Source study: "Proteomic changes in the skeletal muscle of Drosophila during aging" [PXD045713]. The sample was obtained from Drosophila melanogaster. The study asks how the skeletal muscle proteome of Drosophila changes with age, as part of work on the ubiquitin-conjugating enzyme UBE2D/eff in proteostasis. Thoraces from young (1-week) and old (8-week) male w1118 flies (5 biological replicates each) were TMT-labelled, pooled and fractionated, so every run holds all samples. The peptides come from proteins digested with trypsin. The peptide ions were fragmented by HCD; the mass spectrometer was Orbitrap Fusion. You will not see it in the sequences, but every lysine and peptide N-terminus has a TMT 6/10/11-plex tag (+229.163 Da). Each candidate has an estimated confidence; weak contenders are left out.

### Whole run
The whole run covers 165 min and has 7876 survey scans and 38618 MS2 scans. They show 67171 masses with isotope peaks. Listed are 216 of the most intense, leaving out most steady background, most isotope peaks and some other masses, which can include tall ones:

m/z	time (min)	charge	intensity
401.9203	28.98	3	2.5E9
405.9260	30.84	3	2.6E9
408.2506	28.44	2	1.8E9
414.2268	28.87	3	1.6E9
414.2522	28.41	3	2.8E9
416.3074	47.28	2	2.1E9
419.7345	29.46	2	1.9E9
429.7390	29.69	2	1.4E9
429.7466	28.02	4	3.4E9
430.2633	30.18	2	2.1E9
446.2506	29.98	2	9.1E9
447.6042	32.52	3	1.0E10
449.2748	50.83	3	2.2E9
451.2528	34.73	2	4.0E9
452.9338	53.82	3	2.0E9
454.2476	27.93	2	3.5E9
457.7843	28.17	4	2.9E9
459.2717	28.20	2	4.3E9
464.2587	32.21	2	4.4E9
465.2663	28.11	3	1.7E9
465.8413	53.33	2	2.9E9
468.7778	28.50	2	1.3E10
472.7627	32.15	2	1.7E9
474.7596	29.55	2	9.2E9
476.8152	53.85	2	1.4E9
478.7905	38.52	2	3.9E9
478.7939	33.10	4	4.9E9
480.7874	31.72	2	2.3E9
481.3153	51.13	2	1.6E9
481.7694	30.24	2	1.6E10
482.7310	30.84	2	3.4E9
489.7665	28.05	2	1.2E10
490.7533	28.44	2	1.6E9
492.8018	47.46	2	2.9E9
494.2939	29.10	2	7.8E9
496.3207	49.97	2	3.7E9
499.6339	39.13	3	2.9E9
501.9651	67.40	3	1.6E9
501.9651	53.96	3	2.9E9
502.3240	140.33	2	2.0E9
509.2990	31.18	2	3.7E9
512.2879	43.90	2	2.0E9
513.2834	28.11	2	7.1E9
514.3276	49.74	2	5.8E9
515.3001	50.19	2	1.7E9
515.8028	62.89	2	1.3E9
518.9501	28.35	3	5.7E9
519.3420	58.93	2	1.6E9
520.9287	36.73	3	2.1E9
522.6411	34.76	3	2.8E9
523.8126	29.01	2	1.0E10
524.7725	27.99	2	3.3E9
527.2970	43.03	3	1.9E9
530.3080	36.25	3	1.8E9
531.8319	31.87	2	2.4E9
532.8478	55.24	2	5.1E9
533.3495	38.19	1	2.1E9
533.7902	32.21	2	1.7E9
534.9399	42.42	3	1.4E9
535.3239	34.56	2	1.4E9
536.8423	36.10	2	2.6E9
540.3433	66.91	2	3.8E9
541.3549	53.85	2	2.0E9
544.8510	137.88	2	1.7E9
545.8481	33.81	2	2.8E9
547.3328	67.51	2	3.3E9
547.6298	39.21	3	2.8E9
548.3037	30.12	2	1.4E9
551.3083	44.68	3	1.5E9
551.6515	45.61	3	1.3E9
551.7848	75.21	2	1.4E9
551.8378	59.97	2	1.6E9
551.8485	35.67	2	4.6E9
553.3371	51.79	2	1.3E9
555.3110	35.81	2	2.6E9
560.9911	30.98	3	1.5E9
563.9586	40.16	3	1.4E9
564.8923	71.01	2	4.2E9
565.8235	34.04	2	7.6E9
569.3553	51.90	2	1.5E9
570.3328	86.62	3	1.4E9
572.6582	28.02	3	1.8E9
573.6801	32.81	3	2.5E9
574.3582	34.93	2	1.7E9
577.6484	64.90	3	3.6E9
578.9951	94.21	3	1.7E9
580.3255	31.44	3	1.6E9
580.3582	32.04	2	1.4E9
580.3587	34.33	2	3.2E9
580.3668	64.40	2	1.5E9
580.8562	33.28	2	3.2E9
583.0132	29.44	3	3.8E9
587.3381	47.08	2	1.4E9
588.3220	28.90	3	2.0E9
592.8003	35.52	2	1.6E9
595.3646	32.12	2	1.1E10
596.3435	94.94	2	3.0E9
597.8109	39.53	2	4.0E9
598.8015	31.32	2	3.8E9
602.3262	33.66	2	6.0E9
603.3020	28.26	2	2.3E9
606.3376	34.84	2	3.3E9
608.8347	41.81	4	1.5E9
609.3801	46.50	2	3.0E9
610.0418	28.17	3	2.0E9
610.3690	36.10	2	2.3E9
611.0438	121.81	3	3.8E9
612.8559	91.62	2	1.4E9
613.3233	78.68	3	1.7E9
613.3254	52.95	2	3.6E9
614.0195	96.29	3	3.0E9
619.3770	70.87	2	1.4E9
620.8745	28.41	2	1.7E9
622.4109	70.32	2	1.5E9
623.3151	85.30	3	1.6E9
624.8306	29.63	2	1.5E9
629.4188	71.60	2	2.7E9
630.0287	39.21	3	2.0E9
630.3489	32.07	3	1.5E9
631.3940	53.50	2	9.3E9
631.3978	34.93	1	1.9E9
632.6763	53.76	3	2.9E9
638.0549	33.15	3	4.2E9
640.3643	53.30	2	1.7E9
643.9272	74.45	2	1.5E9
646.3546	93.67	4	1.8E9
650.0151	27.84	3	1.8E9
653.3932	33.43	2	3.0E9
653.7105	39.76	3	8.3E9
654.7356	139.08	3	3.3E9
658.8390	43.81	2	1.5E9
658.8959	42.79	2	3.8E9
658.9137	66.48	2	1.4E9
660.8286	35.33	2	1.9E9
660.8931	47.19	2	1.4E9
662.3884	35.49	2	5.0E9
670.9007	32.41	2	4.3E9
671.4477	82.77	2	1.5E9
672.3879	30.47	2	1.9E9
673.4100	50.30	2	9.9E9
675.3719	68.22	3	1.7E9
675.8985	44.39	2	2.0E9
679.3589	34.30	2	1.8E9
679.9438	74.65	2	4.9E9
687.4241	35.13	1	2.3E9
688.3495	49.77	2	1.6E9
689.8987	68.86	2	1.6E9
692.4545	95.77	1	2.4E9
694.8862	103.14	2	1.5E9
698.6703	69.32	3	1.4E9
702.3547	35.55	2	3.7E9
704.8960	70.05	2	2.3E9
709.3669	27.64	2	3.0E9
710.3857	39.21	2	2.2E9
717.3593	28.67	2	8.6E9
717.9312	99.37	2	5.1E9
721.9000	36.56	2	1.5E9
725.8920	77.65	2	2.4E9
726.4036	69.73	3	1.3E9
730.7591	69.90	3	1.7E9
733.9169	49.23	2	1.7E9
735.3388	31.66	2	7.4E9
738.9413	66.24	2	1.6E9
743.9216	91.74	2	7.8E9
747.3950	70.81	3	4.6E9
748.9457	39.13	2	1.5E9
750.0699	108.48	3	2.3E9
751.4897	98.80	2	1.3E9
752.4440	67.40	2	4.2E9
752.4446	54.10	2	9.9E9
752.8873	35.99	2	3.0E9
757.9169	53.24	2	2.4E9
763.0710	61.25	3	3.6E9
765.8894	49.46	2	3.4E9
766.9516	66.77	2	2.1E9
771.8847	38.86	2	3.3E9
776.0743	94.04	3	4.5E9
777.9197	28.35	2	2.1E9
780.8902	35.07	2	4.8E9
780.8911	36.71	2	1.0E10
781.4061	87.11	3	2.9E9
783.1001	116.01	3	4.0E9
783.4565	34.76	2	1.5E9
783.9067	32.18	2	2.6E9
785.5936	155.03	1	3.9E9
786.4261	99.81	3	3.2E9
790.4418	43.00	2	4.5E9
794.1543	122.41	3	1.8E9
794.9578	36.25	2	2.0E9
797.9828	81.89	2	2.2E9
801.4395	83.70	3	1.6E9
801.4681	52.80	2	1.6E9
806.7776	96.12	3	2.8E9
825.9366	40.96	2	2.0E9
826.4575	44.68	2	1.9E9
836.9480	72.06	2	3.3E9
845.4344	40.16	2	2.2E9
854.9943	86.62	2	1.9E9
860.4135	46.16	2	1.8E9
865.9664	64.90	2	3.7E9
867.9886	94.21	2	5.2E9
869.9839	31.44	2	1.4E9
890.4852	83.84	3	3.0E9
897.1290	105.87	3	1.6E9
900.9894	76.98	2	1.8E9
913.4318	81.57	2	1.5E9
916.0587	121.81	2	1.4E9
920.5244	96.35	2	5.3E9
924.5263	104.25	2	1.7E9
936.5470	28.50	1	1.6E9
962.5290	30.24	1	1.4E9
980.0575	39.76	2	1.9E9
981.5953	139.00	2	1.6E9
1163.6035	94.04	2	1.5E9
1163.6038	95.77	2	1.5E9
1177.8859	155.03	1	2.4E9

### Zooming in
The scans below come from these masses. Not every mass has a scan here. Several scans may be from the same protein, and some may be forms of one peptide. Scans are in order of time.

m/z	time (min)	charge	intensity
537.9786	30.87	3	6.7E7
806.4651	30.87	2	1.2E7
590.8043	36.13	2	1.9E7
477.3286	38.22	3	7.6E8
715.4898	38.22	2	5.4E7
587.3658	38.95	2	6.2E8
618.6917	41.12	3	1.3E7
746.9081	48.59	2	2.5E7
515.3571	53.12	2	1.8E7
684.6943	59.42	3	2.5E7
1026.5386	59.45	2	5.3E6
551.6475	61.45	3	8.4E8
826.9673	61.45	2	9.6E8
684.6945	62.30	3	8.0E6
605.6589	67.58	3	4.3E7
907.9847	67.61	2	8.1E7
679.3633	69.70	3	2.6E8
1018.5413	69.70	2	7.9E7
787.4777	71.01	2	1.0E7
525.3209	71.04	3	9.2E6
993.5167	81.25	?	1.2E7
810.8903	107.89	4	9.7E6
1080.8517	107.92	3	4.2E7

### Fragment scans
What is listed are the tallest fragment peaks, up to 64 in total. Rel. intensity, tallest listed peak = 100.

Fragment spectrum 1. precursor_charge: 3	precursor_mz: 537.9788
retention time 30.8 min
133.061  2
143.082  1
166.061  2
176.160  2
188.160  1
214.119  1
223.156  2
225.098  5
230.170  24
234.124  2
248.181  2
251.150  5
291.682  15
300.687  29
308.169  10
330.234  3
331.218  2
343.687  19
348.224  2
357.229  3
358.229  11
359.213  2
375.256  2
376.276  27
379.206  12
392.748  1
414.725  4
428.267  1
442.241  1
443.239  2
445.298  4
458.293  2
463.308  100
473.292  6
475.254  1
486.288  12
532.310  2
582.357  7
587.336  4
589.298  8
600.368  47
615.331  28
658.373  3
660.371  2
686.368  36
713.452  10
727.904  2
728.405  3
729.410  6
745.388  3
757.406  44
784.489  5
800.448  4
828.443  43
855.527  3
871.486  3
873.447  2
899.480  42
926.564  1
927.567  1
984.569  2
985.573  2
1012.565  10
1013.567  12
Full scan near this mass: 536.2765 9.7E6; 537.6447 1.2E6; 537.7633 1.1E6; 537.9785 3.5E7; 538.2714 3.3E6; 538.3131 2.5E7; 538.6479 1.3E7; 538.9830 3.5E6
Ranking:
1. QQEAAAALHSK, 0.99
Source protein: Enhancer of mRNA-decapping protein 4 homolog (Ge-1, Q9VKK1)
Fragment assignments: 143.082 internal-AA | 214.119 internal-AAA | 223.156 y2-H2O++ | 225.098 internal-HS | 230.170 intact tag | 251.150 internal-LH | 291.682 y3-H2O++ | 300.687 y3++ | 330.234 a1+ | 348.224 y4-H2O++ | 357.229 y4++ | 358.229 b1+ | 376.276 y1+ | 392.748 y5++ | 428.267 y6++ | 445.298 y2-H2O+ | 458.293 a2+ | 463.308 y2+ | 486.288 b2+ | 582.357 y3-H2O+ | 587.336 a3+ | 600.368 y3+ | 615.331 b3+ | 658.373 a4+ | 686.368 b4+ | 713.452 y4+ | 729.410 a5+ | 757.406 b5+ | 784.489 y5+ | 800.448 a6+ | 828.443 b6+ | 855.527 y6+ | 871.486 a7+ | 899.480 b7+ | 926.564 y7+ | 927.567 y7+ 13C | 984.569 a8+ | 985.573 a8+ 13C | 1012.565 b8+ | 1013.567 b8+ 13C

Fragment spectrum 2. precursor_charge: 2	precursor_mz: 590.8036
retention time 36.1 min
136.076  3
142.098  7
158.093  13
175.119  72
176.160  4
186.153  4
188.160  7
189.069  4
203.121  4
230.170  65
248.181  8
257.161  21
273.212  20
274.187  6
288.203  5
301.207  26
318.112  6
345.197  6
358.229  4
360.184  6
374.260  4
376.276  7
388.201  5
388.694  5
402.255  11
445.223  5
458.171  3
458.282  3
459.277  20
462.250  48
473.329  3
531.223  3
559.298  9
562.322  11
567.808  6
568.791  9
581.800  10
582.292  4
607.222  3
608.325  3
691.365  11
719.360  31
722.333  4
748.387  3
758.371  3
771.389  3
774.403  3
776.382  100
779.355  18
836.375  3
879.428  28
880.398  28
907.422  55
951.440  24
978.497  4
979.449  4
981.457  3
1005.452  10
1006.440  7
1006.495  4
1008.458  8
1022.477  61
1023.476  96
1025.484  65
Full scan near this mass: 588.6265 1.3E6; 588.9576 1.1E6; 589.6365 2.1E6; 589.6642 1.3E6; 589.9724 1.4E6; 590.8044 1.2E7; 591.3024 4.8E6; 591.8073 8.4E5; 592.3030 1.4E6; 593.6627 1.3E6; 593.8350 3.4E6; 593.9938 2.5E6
Ranking:
1. ATGMEGMVR, 0.99
Source protein: Enhancer of mRNA-decapping protein 4 homolog (Ge-1, Q9VKK1)
Fragment assignments: 158.093 y1-NH3+ | 175.119 y1+ | 189.069 internal-GM | 230.170 intact tag | 257.161 y2-NH3+ | 273.212 a1+ | 274.187 y2+ | 301.207 b1+ | 318.112 internal-GME | 374.260 a2+ | 388.201 y3-NH3+ | 402.255 b2+ | 445.223 y4-NH3+ | 459.277 b3+ | 462.250 y4+ | 581.800 precursor-H2O++ | 582.292 precursor-NH3++ | 691.365 a5+ | 719.360 b5+ | 722.333 y6+ | 748.387 a6+ | 758.371 b6-H2O+ | 776.382 b6+ | 779.355 y7+ | 879.428 a7+ | 880.398 y8+ | 907.422 b7+ | 978.497 a8+ | 1006.495 b8+

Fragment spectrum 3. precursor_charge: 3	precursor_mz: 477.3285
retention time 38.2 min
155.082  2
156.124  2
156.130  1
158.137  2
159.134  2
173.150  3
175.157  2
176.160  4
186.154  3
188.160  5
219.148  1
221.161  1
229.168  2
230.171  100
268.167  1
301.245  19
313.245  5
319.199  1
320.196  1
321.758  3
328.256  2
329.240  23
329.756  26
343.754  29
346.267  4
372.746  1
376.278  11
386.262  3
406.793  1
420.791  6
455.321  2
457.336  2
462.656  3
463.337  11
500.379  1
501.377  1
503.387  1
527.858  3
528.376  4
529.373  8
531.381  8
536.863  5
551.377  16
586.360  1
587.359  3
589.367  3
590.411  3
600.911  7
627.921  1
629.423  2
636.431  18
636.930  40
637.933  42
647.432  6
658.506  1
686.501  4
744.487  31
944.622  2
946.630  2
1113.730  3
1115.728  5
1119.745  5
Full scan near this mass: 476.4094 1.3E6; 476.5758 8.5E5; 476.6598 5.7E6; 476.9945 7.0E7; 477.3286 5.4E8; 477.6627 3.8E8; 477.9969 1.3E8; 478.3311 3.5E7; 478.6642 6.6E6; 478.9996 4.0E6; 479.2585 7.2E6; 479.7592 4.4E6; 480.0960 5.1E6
Ranking:
1. VKPGITK, 0.99
Source protein: Small ribosomal subunit protein uS17 (RpS11, Q0E9B6)
Fragment assignments: 230.171 intact tag | 268.167 internal-PGI | 301.245 a1+ | 329.240 b1+ | 343.754 b2++ | 372.746 y5++ | 376.278 y1+ | 420.791 b4++ | 527.858 b6++ | 551.377 y6++ | 590.411 y3+ | 629.423 y4-H2O+ | 647.432 y4+ | 658.506 a2+ | 686.501 b2+ | 744.487 y5+

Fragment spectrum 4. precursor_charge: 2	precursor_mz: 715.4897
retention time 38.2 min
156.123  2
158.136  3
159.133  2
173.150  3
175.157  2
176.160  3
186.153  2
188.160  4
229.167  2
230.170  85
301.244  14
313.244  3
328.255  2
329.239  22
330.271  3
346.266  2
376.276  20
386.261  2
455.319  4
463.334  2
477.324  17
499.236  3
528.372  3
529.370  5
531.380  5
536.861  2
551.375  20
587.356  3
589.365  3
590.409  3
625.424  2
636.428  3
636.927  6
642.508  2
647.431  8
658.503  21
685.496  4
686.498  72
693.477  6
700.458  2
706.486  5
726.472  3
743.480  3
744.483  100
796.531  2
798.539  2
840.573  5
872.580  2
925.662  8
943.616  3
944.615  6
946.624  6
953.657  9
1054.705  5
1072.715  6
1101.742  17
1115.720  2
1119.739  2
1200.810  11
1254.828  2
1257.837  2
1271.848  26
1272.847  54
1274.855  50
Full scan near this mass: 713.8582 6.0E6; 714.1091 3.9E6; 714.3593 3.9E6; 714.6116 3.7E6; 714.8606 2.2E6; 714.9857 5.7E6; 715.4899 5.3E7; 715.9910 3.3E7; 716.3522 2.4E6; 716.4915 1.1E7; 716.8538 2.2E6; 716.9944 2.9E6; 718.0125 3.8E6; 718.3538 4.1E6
The same neutral mass as scan 3, in a different charge state and at about the same time. The peaks in common include that scan's b1+, b2+, y1+, y3+, y4+, y5+ and y6++.
Ranking:
1. VKPGITK, 0.99
Source protein: Small ribosomal subunit protein uS17 (RpS11, Q0E9B6)
Fragment assignments: 230.170 intact tag | 301.244 a1+ | 329.239 b1+ | 376.276 y1+ | 455.319 internal-KP | 477.324 y2+ | 551.375 y6++ | 590.409 y3+ | 625.424 internal-KPGI | 647.431 y4+ | 658.503 a2+ | 686.498 b2+ | 706.486 precursor-H2O++ | 726.472 y5-H2O+ | 744.483 y5+ | 840.573 b4+ | 925.662 a5+ | 953.657 b5+ | 1054.705 b6+ | 1101.742 y6+

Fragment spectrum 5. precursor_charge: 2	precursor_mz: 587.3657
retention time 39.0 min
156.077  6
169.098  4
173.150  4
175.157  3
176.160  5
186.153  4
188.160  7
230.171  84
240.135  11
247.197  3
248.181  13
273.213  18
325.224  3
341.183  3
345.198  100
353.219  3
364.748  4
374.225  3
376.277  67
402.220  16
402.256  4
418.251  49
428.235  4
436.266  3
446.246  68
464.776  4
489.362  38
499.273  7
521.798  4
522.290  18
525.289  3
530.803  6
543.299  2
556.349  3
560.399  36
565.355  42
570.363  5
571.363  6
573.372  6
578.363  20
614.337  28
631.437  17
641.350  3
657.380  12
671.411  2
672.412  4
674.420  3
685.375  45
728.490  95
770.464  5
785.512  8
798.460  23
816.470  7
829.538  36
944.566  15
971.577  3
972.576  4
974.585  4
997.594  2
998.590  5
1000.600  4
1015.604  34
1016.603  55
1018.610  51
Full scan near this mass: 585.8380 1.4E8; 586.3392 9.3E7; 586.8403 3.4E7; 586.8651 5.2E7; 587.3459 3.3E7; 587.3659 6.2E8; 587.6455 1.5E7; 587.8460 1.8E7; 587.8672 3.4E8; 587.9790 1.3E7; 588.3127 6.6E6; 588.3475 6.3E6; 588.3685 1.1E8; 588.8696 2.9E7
Ranking:
1. DTPAALK, 0.99
Source protein: Trehalose 6-phosphate phosphatase (Tpp, C9QPE7)
Fragment assignments: 169.098 internal-PA | 230.171 intact tag | 240.135 internal-PAA | 341.183 internal-TPAA | 345.198 b1+ | 353.219 internal-PAAL | 364.748 y5++ | 376.277 y1+ | 418.251 a2+ | 428.235 b2-H2O+ | 446.246 b2+ | 489.362 y2+ | 525.289 b3-H2O+ | 543.299 b3+ | 560.399 y3+ | 578.363 precursor-H2O++ | 614.337 b4+ | 631.437 y4+ | 657.380 a5+ | 685.375 b5+ | 728.490 y5+ | 770.464 a6+ | 798.460 b6+ | 829.538 y6+

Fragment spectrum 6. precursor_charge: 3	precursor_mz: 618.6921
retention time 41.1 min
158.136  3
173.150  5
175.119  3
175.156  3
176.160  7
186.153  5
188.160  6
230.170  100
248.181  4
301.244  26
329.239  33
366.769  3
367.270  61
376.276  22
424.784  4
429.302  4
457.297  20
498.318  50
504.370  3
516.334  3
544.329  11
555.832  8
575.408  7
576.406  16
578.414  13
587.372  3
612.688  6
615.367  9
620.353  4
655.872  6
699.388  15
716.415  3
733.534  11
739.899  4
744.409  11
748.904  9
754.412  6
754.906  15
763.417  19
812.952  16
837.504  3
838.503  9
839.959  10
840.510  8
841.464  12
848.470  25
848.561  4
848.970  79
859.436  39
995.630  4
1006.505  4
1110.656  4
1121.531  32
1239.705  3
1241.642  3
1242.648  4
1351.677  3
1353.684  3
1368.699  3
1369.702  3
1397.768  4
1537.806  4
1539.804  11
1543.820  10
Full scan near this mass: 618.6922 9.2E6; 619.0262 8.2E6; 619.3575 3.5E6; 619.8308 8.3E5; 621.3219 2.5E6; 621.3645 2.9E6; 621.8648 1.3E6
Ranking:
1. VQSAEDFDKK, 0.99
Source protein: GEO01508p1 (Dmel\CG8993, Q9W022)
Fragment assignments: 230.170 intact tag | 301.244 a1+ | 329.239 b1+ | 367.270 y2++ | 376.276 y1+ | 424.784 y3++ | 429.302 a2+ | 457.297 b2+ | 498.318 y4++ | 516.334 a3+ | 544.329 b3+ | 555.832 y5++ | 587.372 a4+ | 612.688 precursor-H2O+++ | 615.367 b4+ | 620.353 y6++ | 655.872 y7++ | 699.388 y8++ | 716.415 a5+ | 733.534 y2+ | 739.899 b9++ | 744.409 b5+ | 754.412 y9-H2O++ | 754.906 y9-NH3++ | 763.417 y9++ | 848.561 y3+ | 859.436 b6+ | 995.630 y4+ | 1006.505 b7+ | 1110.656 y5+ | 1121.531 b8+ | 1239.705 y6+ | 1397.768 y8+

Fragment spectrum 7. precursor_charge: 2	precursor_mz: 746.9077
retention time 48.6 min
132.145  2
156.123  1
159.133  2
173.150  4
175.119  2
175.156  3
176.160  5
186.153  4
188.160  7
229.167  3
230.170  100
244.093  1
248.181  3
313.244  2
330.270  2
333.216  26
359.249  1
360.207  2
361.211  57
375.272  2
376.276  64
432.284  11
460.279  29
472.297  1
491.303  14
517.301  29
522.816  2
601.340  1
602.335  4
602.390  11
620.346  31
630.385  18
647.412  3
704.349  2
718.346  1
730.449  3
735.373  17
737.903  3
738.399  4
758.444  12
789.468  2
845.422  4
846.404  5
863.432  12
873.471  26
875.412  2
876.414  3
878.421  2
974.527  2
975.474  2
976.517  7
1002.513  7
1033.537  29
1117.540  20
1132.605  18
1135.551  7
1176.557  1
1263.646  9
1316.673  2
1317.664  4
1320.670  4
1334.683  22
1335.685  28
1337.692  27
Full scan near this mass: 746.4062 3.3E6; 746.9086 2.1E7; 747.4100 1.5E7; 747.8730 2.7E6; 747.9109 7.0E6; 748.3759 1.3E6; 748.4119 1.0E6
Ranking:
1. MVGLQDEDK, 0.99
Source protein: GEO01508p1 (Dmel\CG8993, Q9W022)
Fragment assignments: 230.170 intact tag | 244.093 internal-QD | 333.216 a1+ | 359.249 y1-NH3+ | 361.211 b1+ | 376.276 y1+ | 432.284 a2+ | 460.279 b2+ | 491.303 y2+ | 517.301 b3+ | 602.335 y3-H2O+ | 602.390 a4+ | 620.346 y3+ | 630.385 b4+ | 718.346 y4-NH3+ | 730.449 a5+ | 735.373 y4+ | 737.903 precursor-H2O++ | 738.399 precursor-NH3++ | 758.444 b5+ | 845.422 y5-H2O+ | 846.404 y5-NH3+ | 863.432 y5+ | 873.471 b6+ | 976.517 y6+ | 1002.513 b7+ | 1033.537 y7+ | 1117.540 b8+ | 1132.605 y8+

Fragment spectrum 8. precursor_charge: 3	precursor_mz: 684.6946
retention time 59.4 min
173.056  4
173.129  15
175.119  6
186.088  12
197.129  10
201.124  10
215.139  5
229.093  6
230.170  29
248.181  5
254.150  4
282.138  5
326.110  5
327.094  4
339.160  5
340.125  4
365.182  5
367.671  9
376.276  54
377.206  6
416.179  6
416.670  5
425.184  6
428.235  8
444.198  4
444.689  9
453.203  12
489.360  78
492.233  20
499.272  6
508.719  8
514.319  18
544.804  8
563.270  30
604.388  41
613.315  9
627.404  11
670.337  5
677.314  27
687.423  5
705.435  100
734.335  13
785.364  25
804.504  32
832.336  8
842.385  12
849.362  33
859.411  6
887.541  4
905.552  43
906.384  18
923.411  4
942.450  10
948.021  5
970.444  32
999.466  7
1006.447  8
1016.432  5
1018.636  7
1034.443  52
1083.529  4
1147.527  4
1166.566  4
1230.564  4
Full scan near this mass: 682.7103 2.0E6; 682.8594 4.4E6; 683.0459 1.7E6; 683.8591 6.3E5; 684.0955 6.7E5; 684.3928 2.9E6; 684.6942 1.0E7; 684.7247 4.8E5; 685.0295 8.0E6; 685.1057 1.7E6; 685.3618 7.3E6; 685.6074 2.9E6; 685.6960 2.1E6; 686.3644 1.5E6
Ranking:
1. M[Oxidation]DANGDGQITVTDLK, 0.99
Source protein: MIP06012p (CG10135, Q9VG26)
Fragment assignments: 173.056 internal-GD | 173.129 internal-TV-CO | 186.088 internal-AN | 197.129 internal-IT-H2O | 201.124 internal-TV | 215.139 internal-IT | 230.170 intact tag | 376.276 y1+ | 377.206 b1+ | 428.235 b2-CH4SO+ | 489.360 y2+ | 492.233 b2+ | 499.272 b3-CH4SO+ | 563.270 b3+ | 604.388 y3+ | 613.315 b4-CH4SO+ | 670.337 b5-CH4SO+ | 677.314 b4+ | 687.423 y4-H2O+ | 705.435 y4+ | 734.335 b5+ | 785.364 b6-CH4SO+ | 804.504 y5+ | 832.336 b6-NH3+ | 842.385 b7-CH4SO+ | 849.362 b6+ | 887.541 y6-H2O+ | 905.552 y6+ | 906.384 b7+ | 970.444 b8-CH4SO+ | 1006.447 a8+ | 1016.432 b8-H2O+ | 1018.636 y7+ | 1034.443 b8+ | 1083.529 b9-CH4SO+ | 1147.527 b9+ | 1230.564 b10-H2O+

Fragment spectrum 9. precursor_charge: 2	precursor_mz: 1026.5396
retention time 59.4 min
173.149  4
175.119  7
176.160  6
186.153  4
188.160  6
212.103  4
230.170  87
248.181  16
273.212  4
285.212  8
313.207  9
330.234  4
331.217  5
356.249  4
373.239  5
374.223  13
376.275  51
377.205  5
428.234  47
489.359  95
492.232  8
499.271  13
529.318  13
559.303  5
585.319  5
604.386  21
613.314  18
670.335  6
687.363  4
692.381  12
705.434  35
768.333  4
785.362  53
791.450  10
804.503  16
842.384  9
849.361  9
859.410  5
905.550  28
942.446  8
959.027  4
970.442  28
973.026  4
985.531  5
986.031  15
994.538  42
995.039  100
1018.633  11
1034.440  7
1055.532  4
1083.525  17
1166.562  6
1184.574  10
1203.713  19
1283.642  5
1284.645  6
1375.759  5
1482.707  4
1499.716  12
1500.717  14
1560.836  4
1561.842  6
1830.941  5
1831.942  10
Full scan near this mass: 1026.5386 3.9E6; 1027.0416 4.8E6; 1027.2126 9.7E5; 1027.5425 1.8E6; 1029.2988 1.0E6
The same neutral mass as scan 8, at another charge and at about the same time. Shared peaks include that scan's b8+, y1+, y2+, y3+, y4+, y5+, y6+ and y7+.
Ranking:
1. M[Oxidation]DANGDGQITVTDLK, 0.99
Source protein: MIP06012p (CG10135, Q9VG26)
Fragment assignments: 230.170 intact tag | 376.275 y1+ | 377.205 b1+ | 428.234 b2-CH4SO+ | 489.359 y2+ | 492.232 b2+ | 499.271 b3-CH4SO+ | 604.386 y3+ | 613.314 b4-CH4SO+ | 670.335 b5-CH4SO+ | 705.434 y4+ | 785.362 b6-CH4SO+ | 804.503 y5+ | 842.384 b7-CH4SO+ | 849.361 b6+ | 905.550 y6+ | 970.442 b8-CH4SO+ | 994.538 precursor-CH4SO++ | 1018.633 y7+ | 1034.440 b8+ | 1083.525 b9-CH4SO+ | 1184.574 b10-CH4SO+ | 1203.713 y9+ | 1283.642 b11-CH4SO+ | 1284.645 b11-CH4SO+ 13C | 1375.759 y11+ | 1499.716 b13-CH4SO+ | 1500.717 b13-CH4SO+ 13C | 1560.836 y13+ | 1561.842 y13+ 13C

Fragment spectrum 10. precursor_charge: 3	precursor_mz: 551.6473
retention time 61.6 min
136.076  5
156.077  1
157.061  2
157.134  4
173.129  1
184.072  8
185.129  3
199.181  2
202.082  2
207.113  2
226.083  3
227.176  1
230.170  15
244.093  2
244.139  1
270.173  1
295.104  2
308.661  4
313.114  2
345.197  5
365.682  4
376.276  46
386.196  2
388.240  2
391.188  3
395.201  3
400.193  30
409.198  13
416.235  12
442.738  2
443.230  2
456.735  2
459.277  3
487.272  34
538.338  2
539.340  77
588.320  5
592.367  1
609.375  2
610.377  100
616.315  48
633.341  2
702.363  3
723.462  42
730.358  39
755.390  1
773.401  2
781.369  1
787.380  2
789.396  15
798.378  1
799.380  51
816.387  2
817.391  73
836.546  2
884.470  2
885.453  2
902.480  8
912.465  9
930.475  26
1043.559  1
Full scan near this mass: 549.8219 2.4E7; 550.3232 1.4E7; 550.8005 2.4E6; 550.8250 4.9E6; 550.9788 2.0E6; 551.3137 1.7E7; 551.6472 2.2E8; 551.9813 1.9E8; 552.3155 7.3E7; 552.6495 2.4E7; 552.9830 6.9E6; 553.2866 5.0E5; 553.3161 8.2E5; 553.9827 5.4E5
Ranking:
1. DAAENSLIAYK, 0.99
Source protein: 14-3-3 protein epsilon (14-3-3epsilon, P92177)
Fragment assignments: 136.076 Imm-Y | 157.134 internal-IA-CO | 184.072 internal-NS-H2O | 185.129 internal-IA | 199.181 internal-LI-CO | 202.082 internal-NS | 226.083 internal-EN-H2O | 227.176 internal-LI | 230.170 intact tag | 244.093 internal-EN | 270.173 y2++ | 345.197 b1+ | 376.276 y1+ | 388.240 a2+ | 416.235 b2+ | 459.277 a3+ | 487.272 b3+ | 539.340 y2+ | 588.320 a4+ | 592.367 y3-H2O+ | 610.377 y3+ | 616.315 b4+ | 702.363 a5+ | 723.462 y4+ | 730.358 b5+ | 789.396 a6+ | 799.380 b6-H2O+ | 817.391 b6+ | 836.546 y5+ | 902.480 a7+ | 912.465 b7-H2O+ | 930.475 b7+ | 1043.559 b8+

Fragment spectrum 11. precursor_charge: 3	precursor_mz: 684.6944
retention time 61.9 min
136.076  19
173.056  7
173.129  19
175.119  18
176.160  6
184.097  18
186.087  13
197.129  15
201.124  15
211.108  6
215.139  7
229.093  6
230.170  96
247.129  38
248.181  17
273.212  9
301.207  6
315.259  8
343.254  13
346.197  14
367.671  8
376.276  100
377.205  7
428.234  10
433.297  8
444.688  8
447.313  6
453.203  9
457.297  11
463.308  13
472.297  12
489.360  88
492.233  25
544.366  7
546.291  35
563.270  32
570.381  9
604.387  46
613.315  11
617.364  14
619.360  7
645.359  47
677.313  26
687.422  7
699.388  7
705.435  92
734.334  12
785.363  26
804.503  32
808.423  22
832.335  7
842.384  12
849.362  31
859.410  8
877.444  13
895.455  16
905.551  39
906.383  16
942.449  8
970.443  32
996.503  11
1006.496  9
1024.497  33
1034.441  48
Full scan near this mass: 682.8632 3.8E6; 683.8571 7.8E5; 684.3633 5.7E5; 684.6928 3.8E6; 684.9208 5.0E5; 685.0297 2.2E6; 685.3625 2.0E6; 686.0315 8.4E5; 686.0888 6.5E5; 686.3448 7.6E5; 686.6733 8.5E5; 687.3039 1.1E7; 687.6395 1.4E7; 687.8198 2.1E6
The same precursor as scan 8, but 3 min later. The peaks in common include that scan's b7+, b8+, y1+, y2+, y3+, y4+, y5+ and y6+.
Ranking:
1. M[Oxidation]DANGDGQITVTDLK, 0.99
Source protein: MIP06012p (CG10135, Q9VG26)
Fragment assignments: 173.056 internal-GD | 173.129 internal-TV-CO | 186.087 internal-AN | 197.129 internal-IT-H2O | 201.124 internal-TV | 215.139 internal-IT | 230.170 intact tag | 376.276 y1+ | 377.205 b1+ | 428.234 b2-CH4SO+ | 489.360 y2+ | 492.233 b2+ | 563.270 b3+ | 604.387 y3+ | 613.315 b4-CH4SO+ | 677.313 b4+ | 687.422 y4-H2O+ | 705.435 y4+ | 734.334 b5+ | 785.363 b6-CH4SO+ | 804.503 y5+ | 832.335 b6-NH3+ | 842.384 b7-CH4SO+ | 849.362 b6+ | 905.551 y6+ | 906.383 b7+ | 970.443 b8-CH4SO+ | 1034.441 b8+

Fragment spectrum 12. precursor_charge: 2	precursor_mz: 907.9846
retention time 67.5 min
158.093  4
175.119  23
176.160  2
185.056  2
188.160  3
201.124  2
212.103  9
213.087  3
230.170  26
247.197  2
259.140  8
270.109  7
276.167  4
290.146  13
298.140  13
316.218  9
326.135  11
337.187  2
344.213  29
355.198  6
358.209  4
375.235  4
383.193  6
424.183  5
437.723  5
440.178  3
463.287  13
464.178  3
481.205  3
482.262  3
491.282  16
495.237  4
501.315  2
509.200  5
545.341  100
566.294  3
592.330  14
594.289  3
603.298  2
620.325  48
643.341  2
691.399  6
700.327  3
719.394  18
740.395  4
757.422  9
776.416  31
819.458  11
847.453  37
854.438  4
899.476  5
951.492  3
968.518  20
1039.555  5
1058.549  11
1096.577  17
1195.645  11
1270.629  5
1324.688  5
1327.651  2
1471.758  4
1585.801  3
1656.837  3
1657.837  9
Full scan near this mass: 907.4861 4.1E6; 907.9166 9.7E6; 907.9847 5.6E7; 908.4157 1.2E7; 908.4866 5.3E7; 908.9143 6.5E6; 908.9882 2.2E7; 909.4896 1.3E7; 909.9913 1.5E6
Ranking:
1. NFEVGAPNPDGIVTR, 0.99
Source protein: MIP06012p (CG10135, Q9VG26)
Fragment assignments: 158.093 y1-NH3+ | 175.119 y1+ | 201.124 internal-VT | 212.103 internal-PN | 213.087 internal-PD | 230.170 intact tag | 259.140 y2-NH3+ | 270.109 internal-PDG | 276.167 y2+ | 316.218 a1+ | 344.213 b1+ | 358.209 y3-NH3+ | 375.235 y3+ | 383.193 internal-PDGI | 424.183 internal-PNPD | 463.287 a2+ | 481.205 internal-PNPDG | 482.262 internal-PDGIV | 491.282 b2+ | 545.341 y5+ | 592.330 a3+ | 594.289 internal-PNPDGI | 603.298 b3-NH3+ | 620.325 b3+ | 643.341 y6-NH3+ | 691.399 a4+ | 719.394 b4+ | 740.395 y7-NH3+ | 757.422 y7+ | 776.416 b5+ | 819.458 a6+ | 847.453 b6+ | 854.438 y8-NH3+ | 899.476 precursor-NH3++ | 951.492 y9-NH3+ | 968.518 y9+ | 1039.555 y10+ | 1058.549 b8+ | 1096.577 y11+ | 1195.645 y12+ | 1270.629 b10+ | 1324.688 y13+ | 1327.651 b11+ | 1471.758 y14+

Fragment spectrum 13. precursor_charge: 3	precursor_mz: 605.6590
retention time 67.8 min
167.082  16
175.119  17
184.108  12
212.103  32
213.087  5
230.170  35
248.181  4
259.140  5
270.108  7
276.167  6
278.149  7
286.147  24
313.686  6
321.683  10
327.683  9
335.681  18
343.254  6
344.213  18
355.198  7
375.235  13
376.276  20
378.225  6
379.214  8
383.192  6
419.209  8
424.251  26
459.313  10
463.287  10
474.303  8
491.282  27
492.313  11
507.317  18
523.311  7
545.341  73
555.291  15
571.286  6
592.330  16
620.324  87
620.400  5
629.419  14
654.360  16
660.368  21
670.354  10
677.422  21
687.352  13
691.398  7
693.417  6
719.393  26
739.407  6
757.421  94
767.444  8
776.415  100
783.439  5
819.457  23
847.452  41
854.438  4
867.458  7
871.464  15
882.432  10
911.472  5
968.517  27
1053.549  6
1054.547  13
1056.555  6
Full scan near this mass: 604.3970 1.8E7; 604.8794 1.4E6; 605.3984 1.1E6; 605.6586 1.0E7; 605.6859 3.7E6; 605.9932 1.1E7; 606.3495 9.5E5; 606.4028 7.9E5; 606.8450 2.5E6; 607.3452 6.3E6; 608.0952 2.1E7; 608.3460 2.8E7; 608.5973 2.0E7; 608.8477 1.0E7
The same neutral mass as scan 12, at another charge and at about the same time. The peaks in common include that scan's b5+, b6+, y1+, y2+, y3+, y5+, y7+ and y9+.
Ranking:
1. NFEVGAPNPDGIVTR, 0.99
Source protein: MIP06012p (CG10135, Q9VG26)
Fragment assignments: 175.119 y1+ | 184.108 internal-PN-CO | 212.103 internal-PN | 213.087 internal-PD | 230.170 intact tag | 259.140 y2-NH3+ | 270.108 internal-PDG | 276.167 y2+ | 321.683 y6-H2O++ | 344.213 b1+ | 375.235 y3+ | 379.214 y7++ | 383.192 internal-PDGI | 463.287 a2+ | 491.282 b2+ | 545.341 y5+ | 592.330 a3+ | 620.324 b3+ | 660.368 y6+ | 691.398 a4+ | 719.393 b4+ | 739.407 y7-H2O+ | 757.421 y7+ | 776.415 b5+ | 819.457 a6+ | 847.452 b6+ | 854.438 y8-NH3+ | 871.464 y8+ | 968.517 y9+

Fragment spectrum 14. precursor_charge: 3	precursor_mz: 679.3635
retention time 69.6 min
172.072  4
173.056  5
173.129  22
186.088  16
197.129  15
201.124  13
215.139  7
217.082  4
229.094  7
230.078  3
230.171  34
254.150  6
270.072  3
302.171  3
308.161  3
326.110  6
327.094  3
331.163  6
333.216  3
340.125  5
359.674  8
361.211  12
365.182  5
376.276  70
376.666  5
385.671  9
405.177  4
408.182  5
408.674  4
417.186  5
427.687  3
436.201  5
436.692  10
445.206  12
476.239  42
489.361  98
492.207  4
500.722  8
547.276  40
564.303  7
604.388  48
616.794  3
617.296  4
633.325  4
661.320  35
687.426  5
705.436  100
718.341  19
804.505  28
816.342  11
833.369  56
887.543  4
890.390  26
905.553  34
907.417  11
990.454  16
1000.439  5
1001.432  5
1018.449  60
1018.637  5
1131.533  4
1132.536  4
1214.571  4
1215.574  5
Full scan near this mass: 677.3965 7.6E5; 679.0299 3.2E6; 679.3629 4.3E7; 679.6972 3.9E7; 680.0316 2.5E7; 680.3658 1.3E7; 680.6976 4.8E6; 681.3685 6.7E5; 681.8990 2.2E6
Compared with scan 11, the neutral mass is about 15.99 Da lighter. Recurring here: that scan's y1+, y2+, y3+, y4+, y5+ and y6+. Moved by the same mass: that scan's b1+ to 361.211, b2+ to 476.239, b3+ to 547.276, b4+ to 661.320, b5+ to 718.341.
Ranking:
1. MDANGDGQITVTDLK, 0.99
Source protein: MIP06012p (CG10135, Q9VG26)
Fragment assignments: 172.072 internal-NG | 173.056 internal-GD | 173.129 internal-TV-CO | 186.088 internal-AN | 197.129 internal-IT-H2O | 201.124 internal-TV | 215.139 internal-IT | 217.082 internal-TD | 230.078 internal-GDG | 230.171 intact tag | 302.171 internal-TVT | 333.216 a1+ | 361.211 b1+ | 376.276 y1+ | 476.239 b2+ | 489.361 y2+ | 547.276 b3+ | 604.388 y3+ | 633.325 a4+ | 661.320 b4+ | 687.426 y4-H2O+ | 705.436 y4+ | 718.341 b5+ | 804.505 y5+ | 816.342 b6-NH3+ | 833.369 b6+ | 887.543 y6-H2O+ | 890.390 b7+ | 905.553 y6+ | 990.454 a8+ | 1000.439 b8-H2O+ | 1018.449 b8+ | 1018.637 y7+ | 1131.533 b9+ | 1132.536 b9+ 13C | 1214.571 b10-H2O+ | 1215.574 b10-H2O+ 13C

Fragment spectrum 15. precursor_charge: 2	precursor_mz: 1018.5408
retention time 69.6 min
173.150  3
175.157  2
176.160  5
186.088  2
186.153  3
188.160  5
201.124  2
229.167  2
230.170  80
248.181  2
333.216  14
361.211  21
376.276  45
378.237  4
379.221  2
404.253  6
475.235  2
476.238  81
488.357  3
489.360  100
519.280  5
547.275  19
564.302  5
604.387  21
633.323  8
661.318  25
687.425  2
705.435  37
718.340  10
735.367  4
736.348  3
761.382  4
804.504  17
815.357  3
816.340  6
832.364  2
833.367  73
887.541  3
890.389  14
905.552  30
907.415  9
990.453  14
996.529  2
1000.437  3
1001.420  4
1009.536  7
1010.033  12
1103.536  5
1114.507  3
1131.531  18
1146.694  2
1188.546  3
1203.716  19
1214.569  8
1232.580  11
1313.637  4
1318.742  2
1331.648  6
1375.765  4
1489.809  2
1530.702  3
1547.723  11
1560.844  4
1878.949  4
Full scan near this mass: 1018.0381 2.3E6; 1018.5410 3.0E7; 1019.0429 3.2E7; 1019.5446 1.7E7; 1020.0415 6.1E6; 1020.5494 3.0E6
Same neutral mass as scan 14, in a different charge state and at about the same time. Recurring here: scan 14's b7+, b9+, y1+, y2+, y3+, y4+, y5+ and y6+.
Ranking:
1. MDANGDGQITVTDLK, 0.99
Source protein: MIP06012p (CG10135, Q9VG26)
Fragment assignments: 186.088 internal-AN | 201.124 internal-TV | 230.170 intact tag | 333.216 a1+ | 361.211 b1+ | 376.276 y1+ | 476.238 b2+ | 489.360 y2+ | 519.280 a3+ | 547.275 b3+ | 604.387 y3+ | 633.323 a4+ | 661.318 b4+ | 687.425 y4-H2O+ | 705.435 y4+ | 718.340 b5+ | 804.504 y5+ | 815.357 b6-H2O+ | 816.340 b6-NH3+ | 833.367 b6+ | 887.541 y6-H2O+ | 890.389 b7+ | 905.552 y6+ | 1000.437 b8-H2O+ | 1001.420 b8-NH3+ | 1009.536 precursor-H2O++ | 1010.033 precursor-NH3++ | 1103.536 a9+ | 1114.507 b9-NH3+ | 1131.531 b9+ | 1146.694 y8+ | 1203.716 y9+ | 1214.569 b10-H2O+ | 1232.580 b10+ | 1313.637 b11-H2O+ | 1318.742 y10+ | 1331.648 b11+ | 1375.765 y11+ | 1489.809 y12+ | 1530.702 b13-NH3+ | 1547.723 b13+ | 1560.844 y13+

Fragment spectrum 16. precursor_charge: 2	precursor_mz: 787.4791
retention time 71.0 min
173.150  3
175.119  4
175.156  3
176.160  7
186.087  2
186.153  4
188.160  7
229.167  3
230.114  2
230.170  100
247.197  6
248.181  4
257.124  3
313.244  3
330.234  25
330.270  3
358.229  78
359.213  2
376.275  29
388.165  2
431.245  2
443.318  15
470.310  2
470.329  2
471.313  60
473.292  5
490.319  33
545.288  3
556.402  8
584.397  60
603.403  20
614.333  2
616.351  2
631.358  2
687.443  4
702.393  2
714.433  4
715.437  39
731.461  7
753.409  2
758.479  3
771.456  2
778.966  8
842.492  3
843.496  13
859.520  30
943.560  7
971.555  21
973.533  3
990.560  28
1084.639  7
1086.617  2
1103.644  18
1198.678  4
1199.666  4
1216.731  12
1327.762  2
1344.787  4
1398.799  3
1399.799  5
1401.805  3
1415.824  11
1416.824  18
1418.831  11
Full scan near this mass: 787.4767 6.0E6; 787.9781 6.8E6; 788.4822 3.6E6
Ranking:
1. QLLMAGQINK, 0.99
Source protein: Enhancer of mRNA-decapping protein 4 homolog (Ge-1, Q9VKK1)
Fragment assignments: 186.087 internal-GQ | 230.170 intact tag | 257.124 internal-AGQ | 330.234 a1+ | 358.229 b1+ | 376.275 y1+ | 388.165 internal-MAGQ | 443.318 a2+ | 471.313 b2+ | 473.292 y2-NH3+ | 490.319 y2+ | 556.402 a3+ | 584.397 b3+ | 603.403 y3+ | 687.443 a4+ | 714.433 y4-NH3+ | 715.437 b4+ | 731.461 y4+ | 771.456 y5-NH3+ | 778.966 precursor-NH3++ | 842.492 y6-NH3+ | 843.496 b6+ | 859.520 y6+ | 943.560 a7+ | 971.555 b7+ | 973.533 y7-NH3+ | 990.560 y7+ | 1084.639 b8+ | 1086.617 y8-NH3+ | 1103.644 y8+ | 1198.678 b9+ | 1216.731 y9+

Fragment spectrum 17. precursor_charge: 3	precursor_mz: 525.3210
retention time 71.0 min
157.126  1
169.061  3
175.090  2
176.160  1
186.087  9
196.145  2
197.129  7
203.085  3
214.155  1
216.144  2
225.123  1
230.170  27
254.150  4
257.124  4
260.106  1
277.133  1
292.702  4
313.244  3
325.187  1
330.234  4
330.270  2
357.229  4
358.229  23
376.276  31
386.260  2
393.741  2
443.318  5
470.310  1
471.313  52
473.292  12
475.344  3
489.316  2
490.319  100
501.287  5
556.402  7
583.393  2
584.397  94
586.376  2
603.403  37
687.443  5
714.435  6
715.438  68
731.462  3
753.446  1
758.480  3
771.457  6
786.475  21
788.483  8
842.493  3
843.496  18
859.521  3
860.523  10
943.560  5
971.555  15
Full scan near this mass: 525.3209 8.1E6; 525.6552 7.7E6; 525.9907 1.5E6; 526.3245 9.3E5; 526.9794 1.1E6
Same neutral mass as scan 16, at another charge and at about the same time. Recurring here: scan 16's b4+, b6+, b7+, y1+, y2+, y3+, y4+ and y6+.
Ranking:
1. QLLMAGQINK, 0.99
Source protein: Enhancer of mRNA-decapping protein 4 homolog (Ge-1, Q9VKK1)
Fragment assignments: 175.090 internal-MA-CO | 186.087 internal-GQ | 203.085 internal-MA | 230.170 intact tag | 257.124 internal-AGQ | 260.106 internal-MAG | 330.234 a1+ | 358.229 b1+ | 376.276 y1+ | 443.318 a2+ | 471.313 b2+ | 473.292 y2-NH3+ | 490.319 y2+ | 556.402 a3+ | 584.397 b3+ | 586.376 y3-NH3+ | 603.403 y3+ | 687.443 a4+ | 714.435 y4-NH3+ | 715.438 b4+ | 731.462 y4+ | 758.480 a5+ | 771.457 y5-NH3+ | 786.475 b5+ | 788.483 y5+ | 842.493 y6-NH3+ | 843.496 b6+ | 859.521 y6+ | 943.560 a7+ | 971.555 b7+

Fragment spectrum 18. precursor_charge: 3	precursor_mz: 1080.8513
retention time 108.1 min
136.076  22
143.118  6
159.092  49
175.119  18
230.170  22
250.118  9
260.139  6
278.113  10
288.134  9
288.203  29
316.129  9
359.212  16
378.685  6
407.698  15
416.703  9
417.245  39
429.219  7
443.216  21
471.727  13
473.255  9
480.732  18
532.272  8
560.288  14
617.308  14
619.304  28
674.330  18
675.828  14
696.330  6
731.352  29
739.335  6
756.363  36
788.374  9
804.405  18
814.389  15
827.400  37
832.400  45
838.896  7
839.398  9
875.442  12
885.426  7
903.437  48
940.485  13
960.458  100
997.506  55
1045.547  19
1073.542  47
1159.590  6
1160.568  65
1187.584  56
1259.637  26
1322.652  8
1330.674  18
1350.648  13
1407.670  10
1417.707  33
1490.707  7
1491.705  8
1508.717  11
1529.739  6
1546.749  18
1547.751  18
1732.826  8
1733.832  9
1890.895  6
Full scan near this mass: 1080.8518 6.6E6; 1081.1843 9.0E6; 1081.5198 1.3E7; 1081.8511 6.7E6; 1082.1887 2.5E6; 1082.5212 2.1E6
Ranking:
1. EGGSGGGTAGLNYGTWESAVYGLAHSDELR, 0.99
Source protein: AT14148p (Sccpdh1, Q9VN86)
Fragment assignments: 136.076 Imm-Y | 159.092 Imm-W | 175.119 y1+ | 230.170 intact tag | 250.118 internal-NY-CO | 260.139 internal-TW-CO | 278.113 internal-NY | 288.134 internal-TW | 288.203 y2+ | 316.129 internal-WE | 359.212 b1+ | 378.685 y6++ | 417.245 y3+ | 473.255 b3+ | 532.272 y4+ | 560.288 b4+ | 617.308 b5+ | 619.304 y5+ | 674.330 b6+ | 731.352 b7+ | 739.335 y6-NH3+ | 756.363 y6+ | 804.405 a8+ | 814.389 b8-H2O+ | 827.400 y7+ | 832.400 b8+ | 875.442 a9+ | 885.426 b9-H2O+ | 903.437 b9+ | 940.485 y8+ | 960.458 b10+ | 997.506 y9+ | 1045.547 a11+ | 1073.542 b11+ | 1159.590 a12+ | 1160.568 y10+ | 1187.584 b12+ | 1259.637 y11+ | 1322.652 a13+ | 1330.674 y12+ | 1350.648 b13+ | 1407.670 b14+ | 1417.707 y13+ | 1490.707 b15-H2O+ | 1491.705 b15-H2O+ 13C | 1508.717 b15+ | 1546.749 y14+ | 1547.751 y14+ 13C | 1732.826 y15+ | 1733.832 y15+ 13C | 1890.895 y17+

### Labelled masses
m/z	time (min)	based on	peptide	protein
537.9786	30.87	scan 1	QQEAAAALHSK	Ge-1
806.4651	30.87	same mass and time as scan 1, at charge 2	QQEAAAALHSK	Ge-1
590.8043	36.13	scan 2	ATGMEGMVR	Ge-1
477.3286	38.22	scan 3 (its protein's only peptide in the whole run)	VKPGITK	RpS11 (rests on one peptide)
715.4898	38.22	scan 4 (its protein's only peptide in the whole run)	VKPGITK	RpS11 (rests on one peptide)
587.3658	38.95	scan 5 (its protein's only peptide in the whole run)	DTPAALK	Tpp (rests on one peptide)
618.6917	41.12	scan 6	VQSAEDFDKK	GEO01508p1 (Q9W022)
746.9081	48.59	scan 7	MVGLQDEDK	GEO01508p1 (Q9W022)
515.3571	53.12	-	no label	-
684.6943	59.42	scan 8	M[Oxidation]DANGDGQITVTDLK	MIP06012p (Q9VG26)
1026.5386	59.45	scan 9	M[Oxidation]DANGDGQITVTDLK	MIP06012p (Q9VG26)
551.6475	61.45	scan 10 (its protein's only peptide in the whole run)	DAAENSLIAYK	14-3-3epsilon (rests on one peptide)
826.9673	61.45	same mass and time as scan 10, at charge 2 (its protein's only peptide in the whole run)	DAAENSLIAYK	14-3-3epsilon (rests on one peptide)
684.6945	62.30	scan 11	M[Oxidation]DANGDGQITVTDLK	MIP06012p (Q9VG26)
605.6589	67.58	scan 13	NFEVGAPNPDGIVTR	MIP06012p (Q9VG26)
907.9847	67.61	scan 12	NFEVGAPNPDGIVTR	MIP06012p (Q9VG26)
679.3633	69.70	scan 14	MDANGDGQITVTDLK	MIP06012p (Q9VG26)
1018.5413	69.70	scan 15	MDANGDGQITVTDLK	MIP06012p (Q9VG26)
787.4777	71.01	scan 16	QLLMAGQINK	Ge-1
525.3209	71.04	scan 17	QLLMAGQINK	Ge-1
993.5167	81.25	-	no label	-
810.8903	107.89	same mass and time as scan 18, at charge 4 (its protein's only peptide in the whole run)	EGGSGGGTAGLNYGTWESAVYGLAHSDELR	Sccpdh1 (rests on one peptide)
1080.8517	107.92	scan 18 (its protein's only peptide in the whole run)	EGGSGGGTAGLNYGTWESAVYGLAHSDELR	Sccpdh1 (rests on one peptide)

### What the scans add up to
- Scans 1, 2, 16 and 17: 3 peptides of Enhancer of mRNA-decapping protein 4 homolog (Ge-1, Q9VKK1). These scans cover residues 163-171, 925-935 and 1224-1233 of its 1354 residues.
- Scans 6 and 7: 2 peptides of GEO01508p1 (Dmel\CG8993, Q9W022). These scans cover residues 37-46 and 121-129 of its 142 residues.
- Scans 8, 9, 11, 12, 13, 14 and 15: 2 peptides of MIP06012p (CG10135, Q9VG26). These scans cover residues 127-141 and 169-183 of its 213 residues.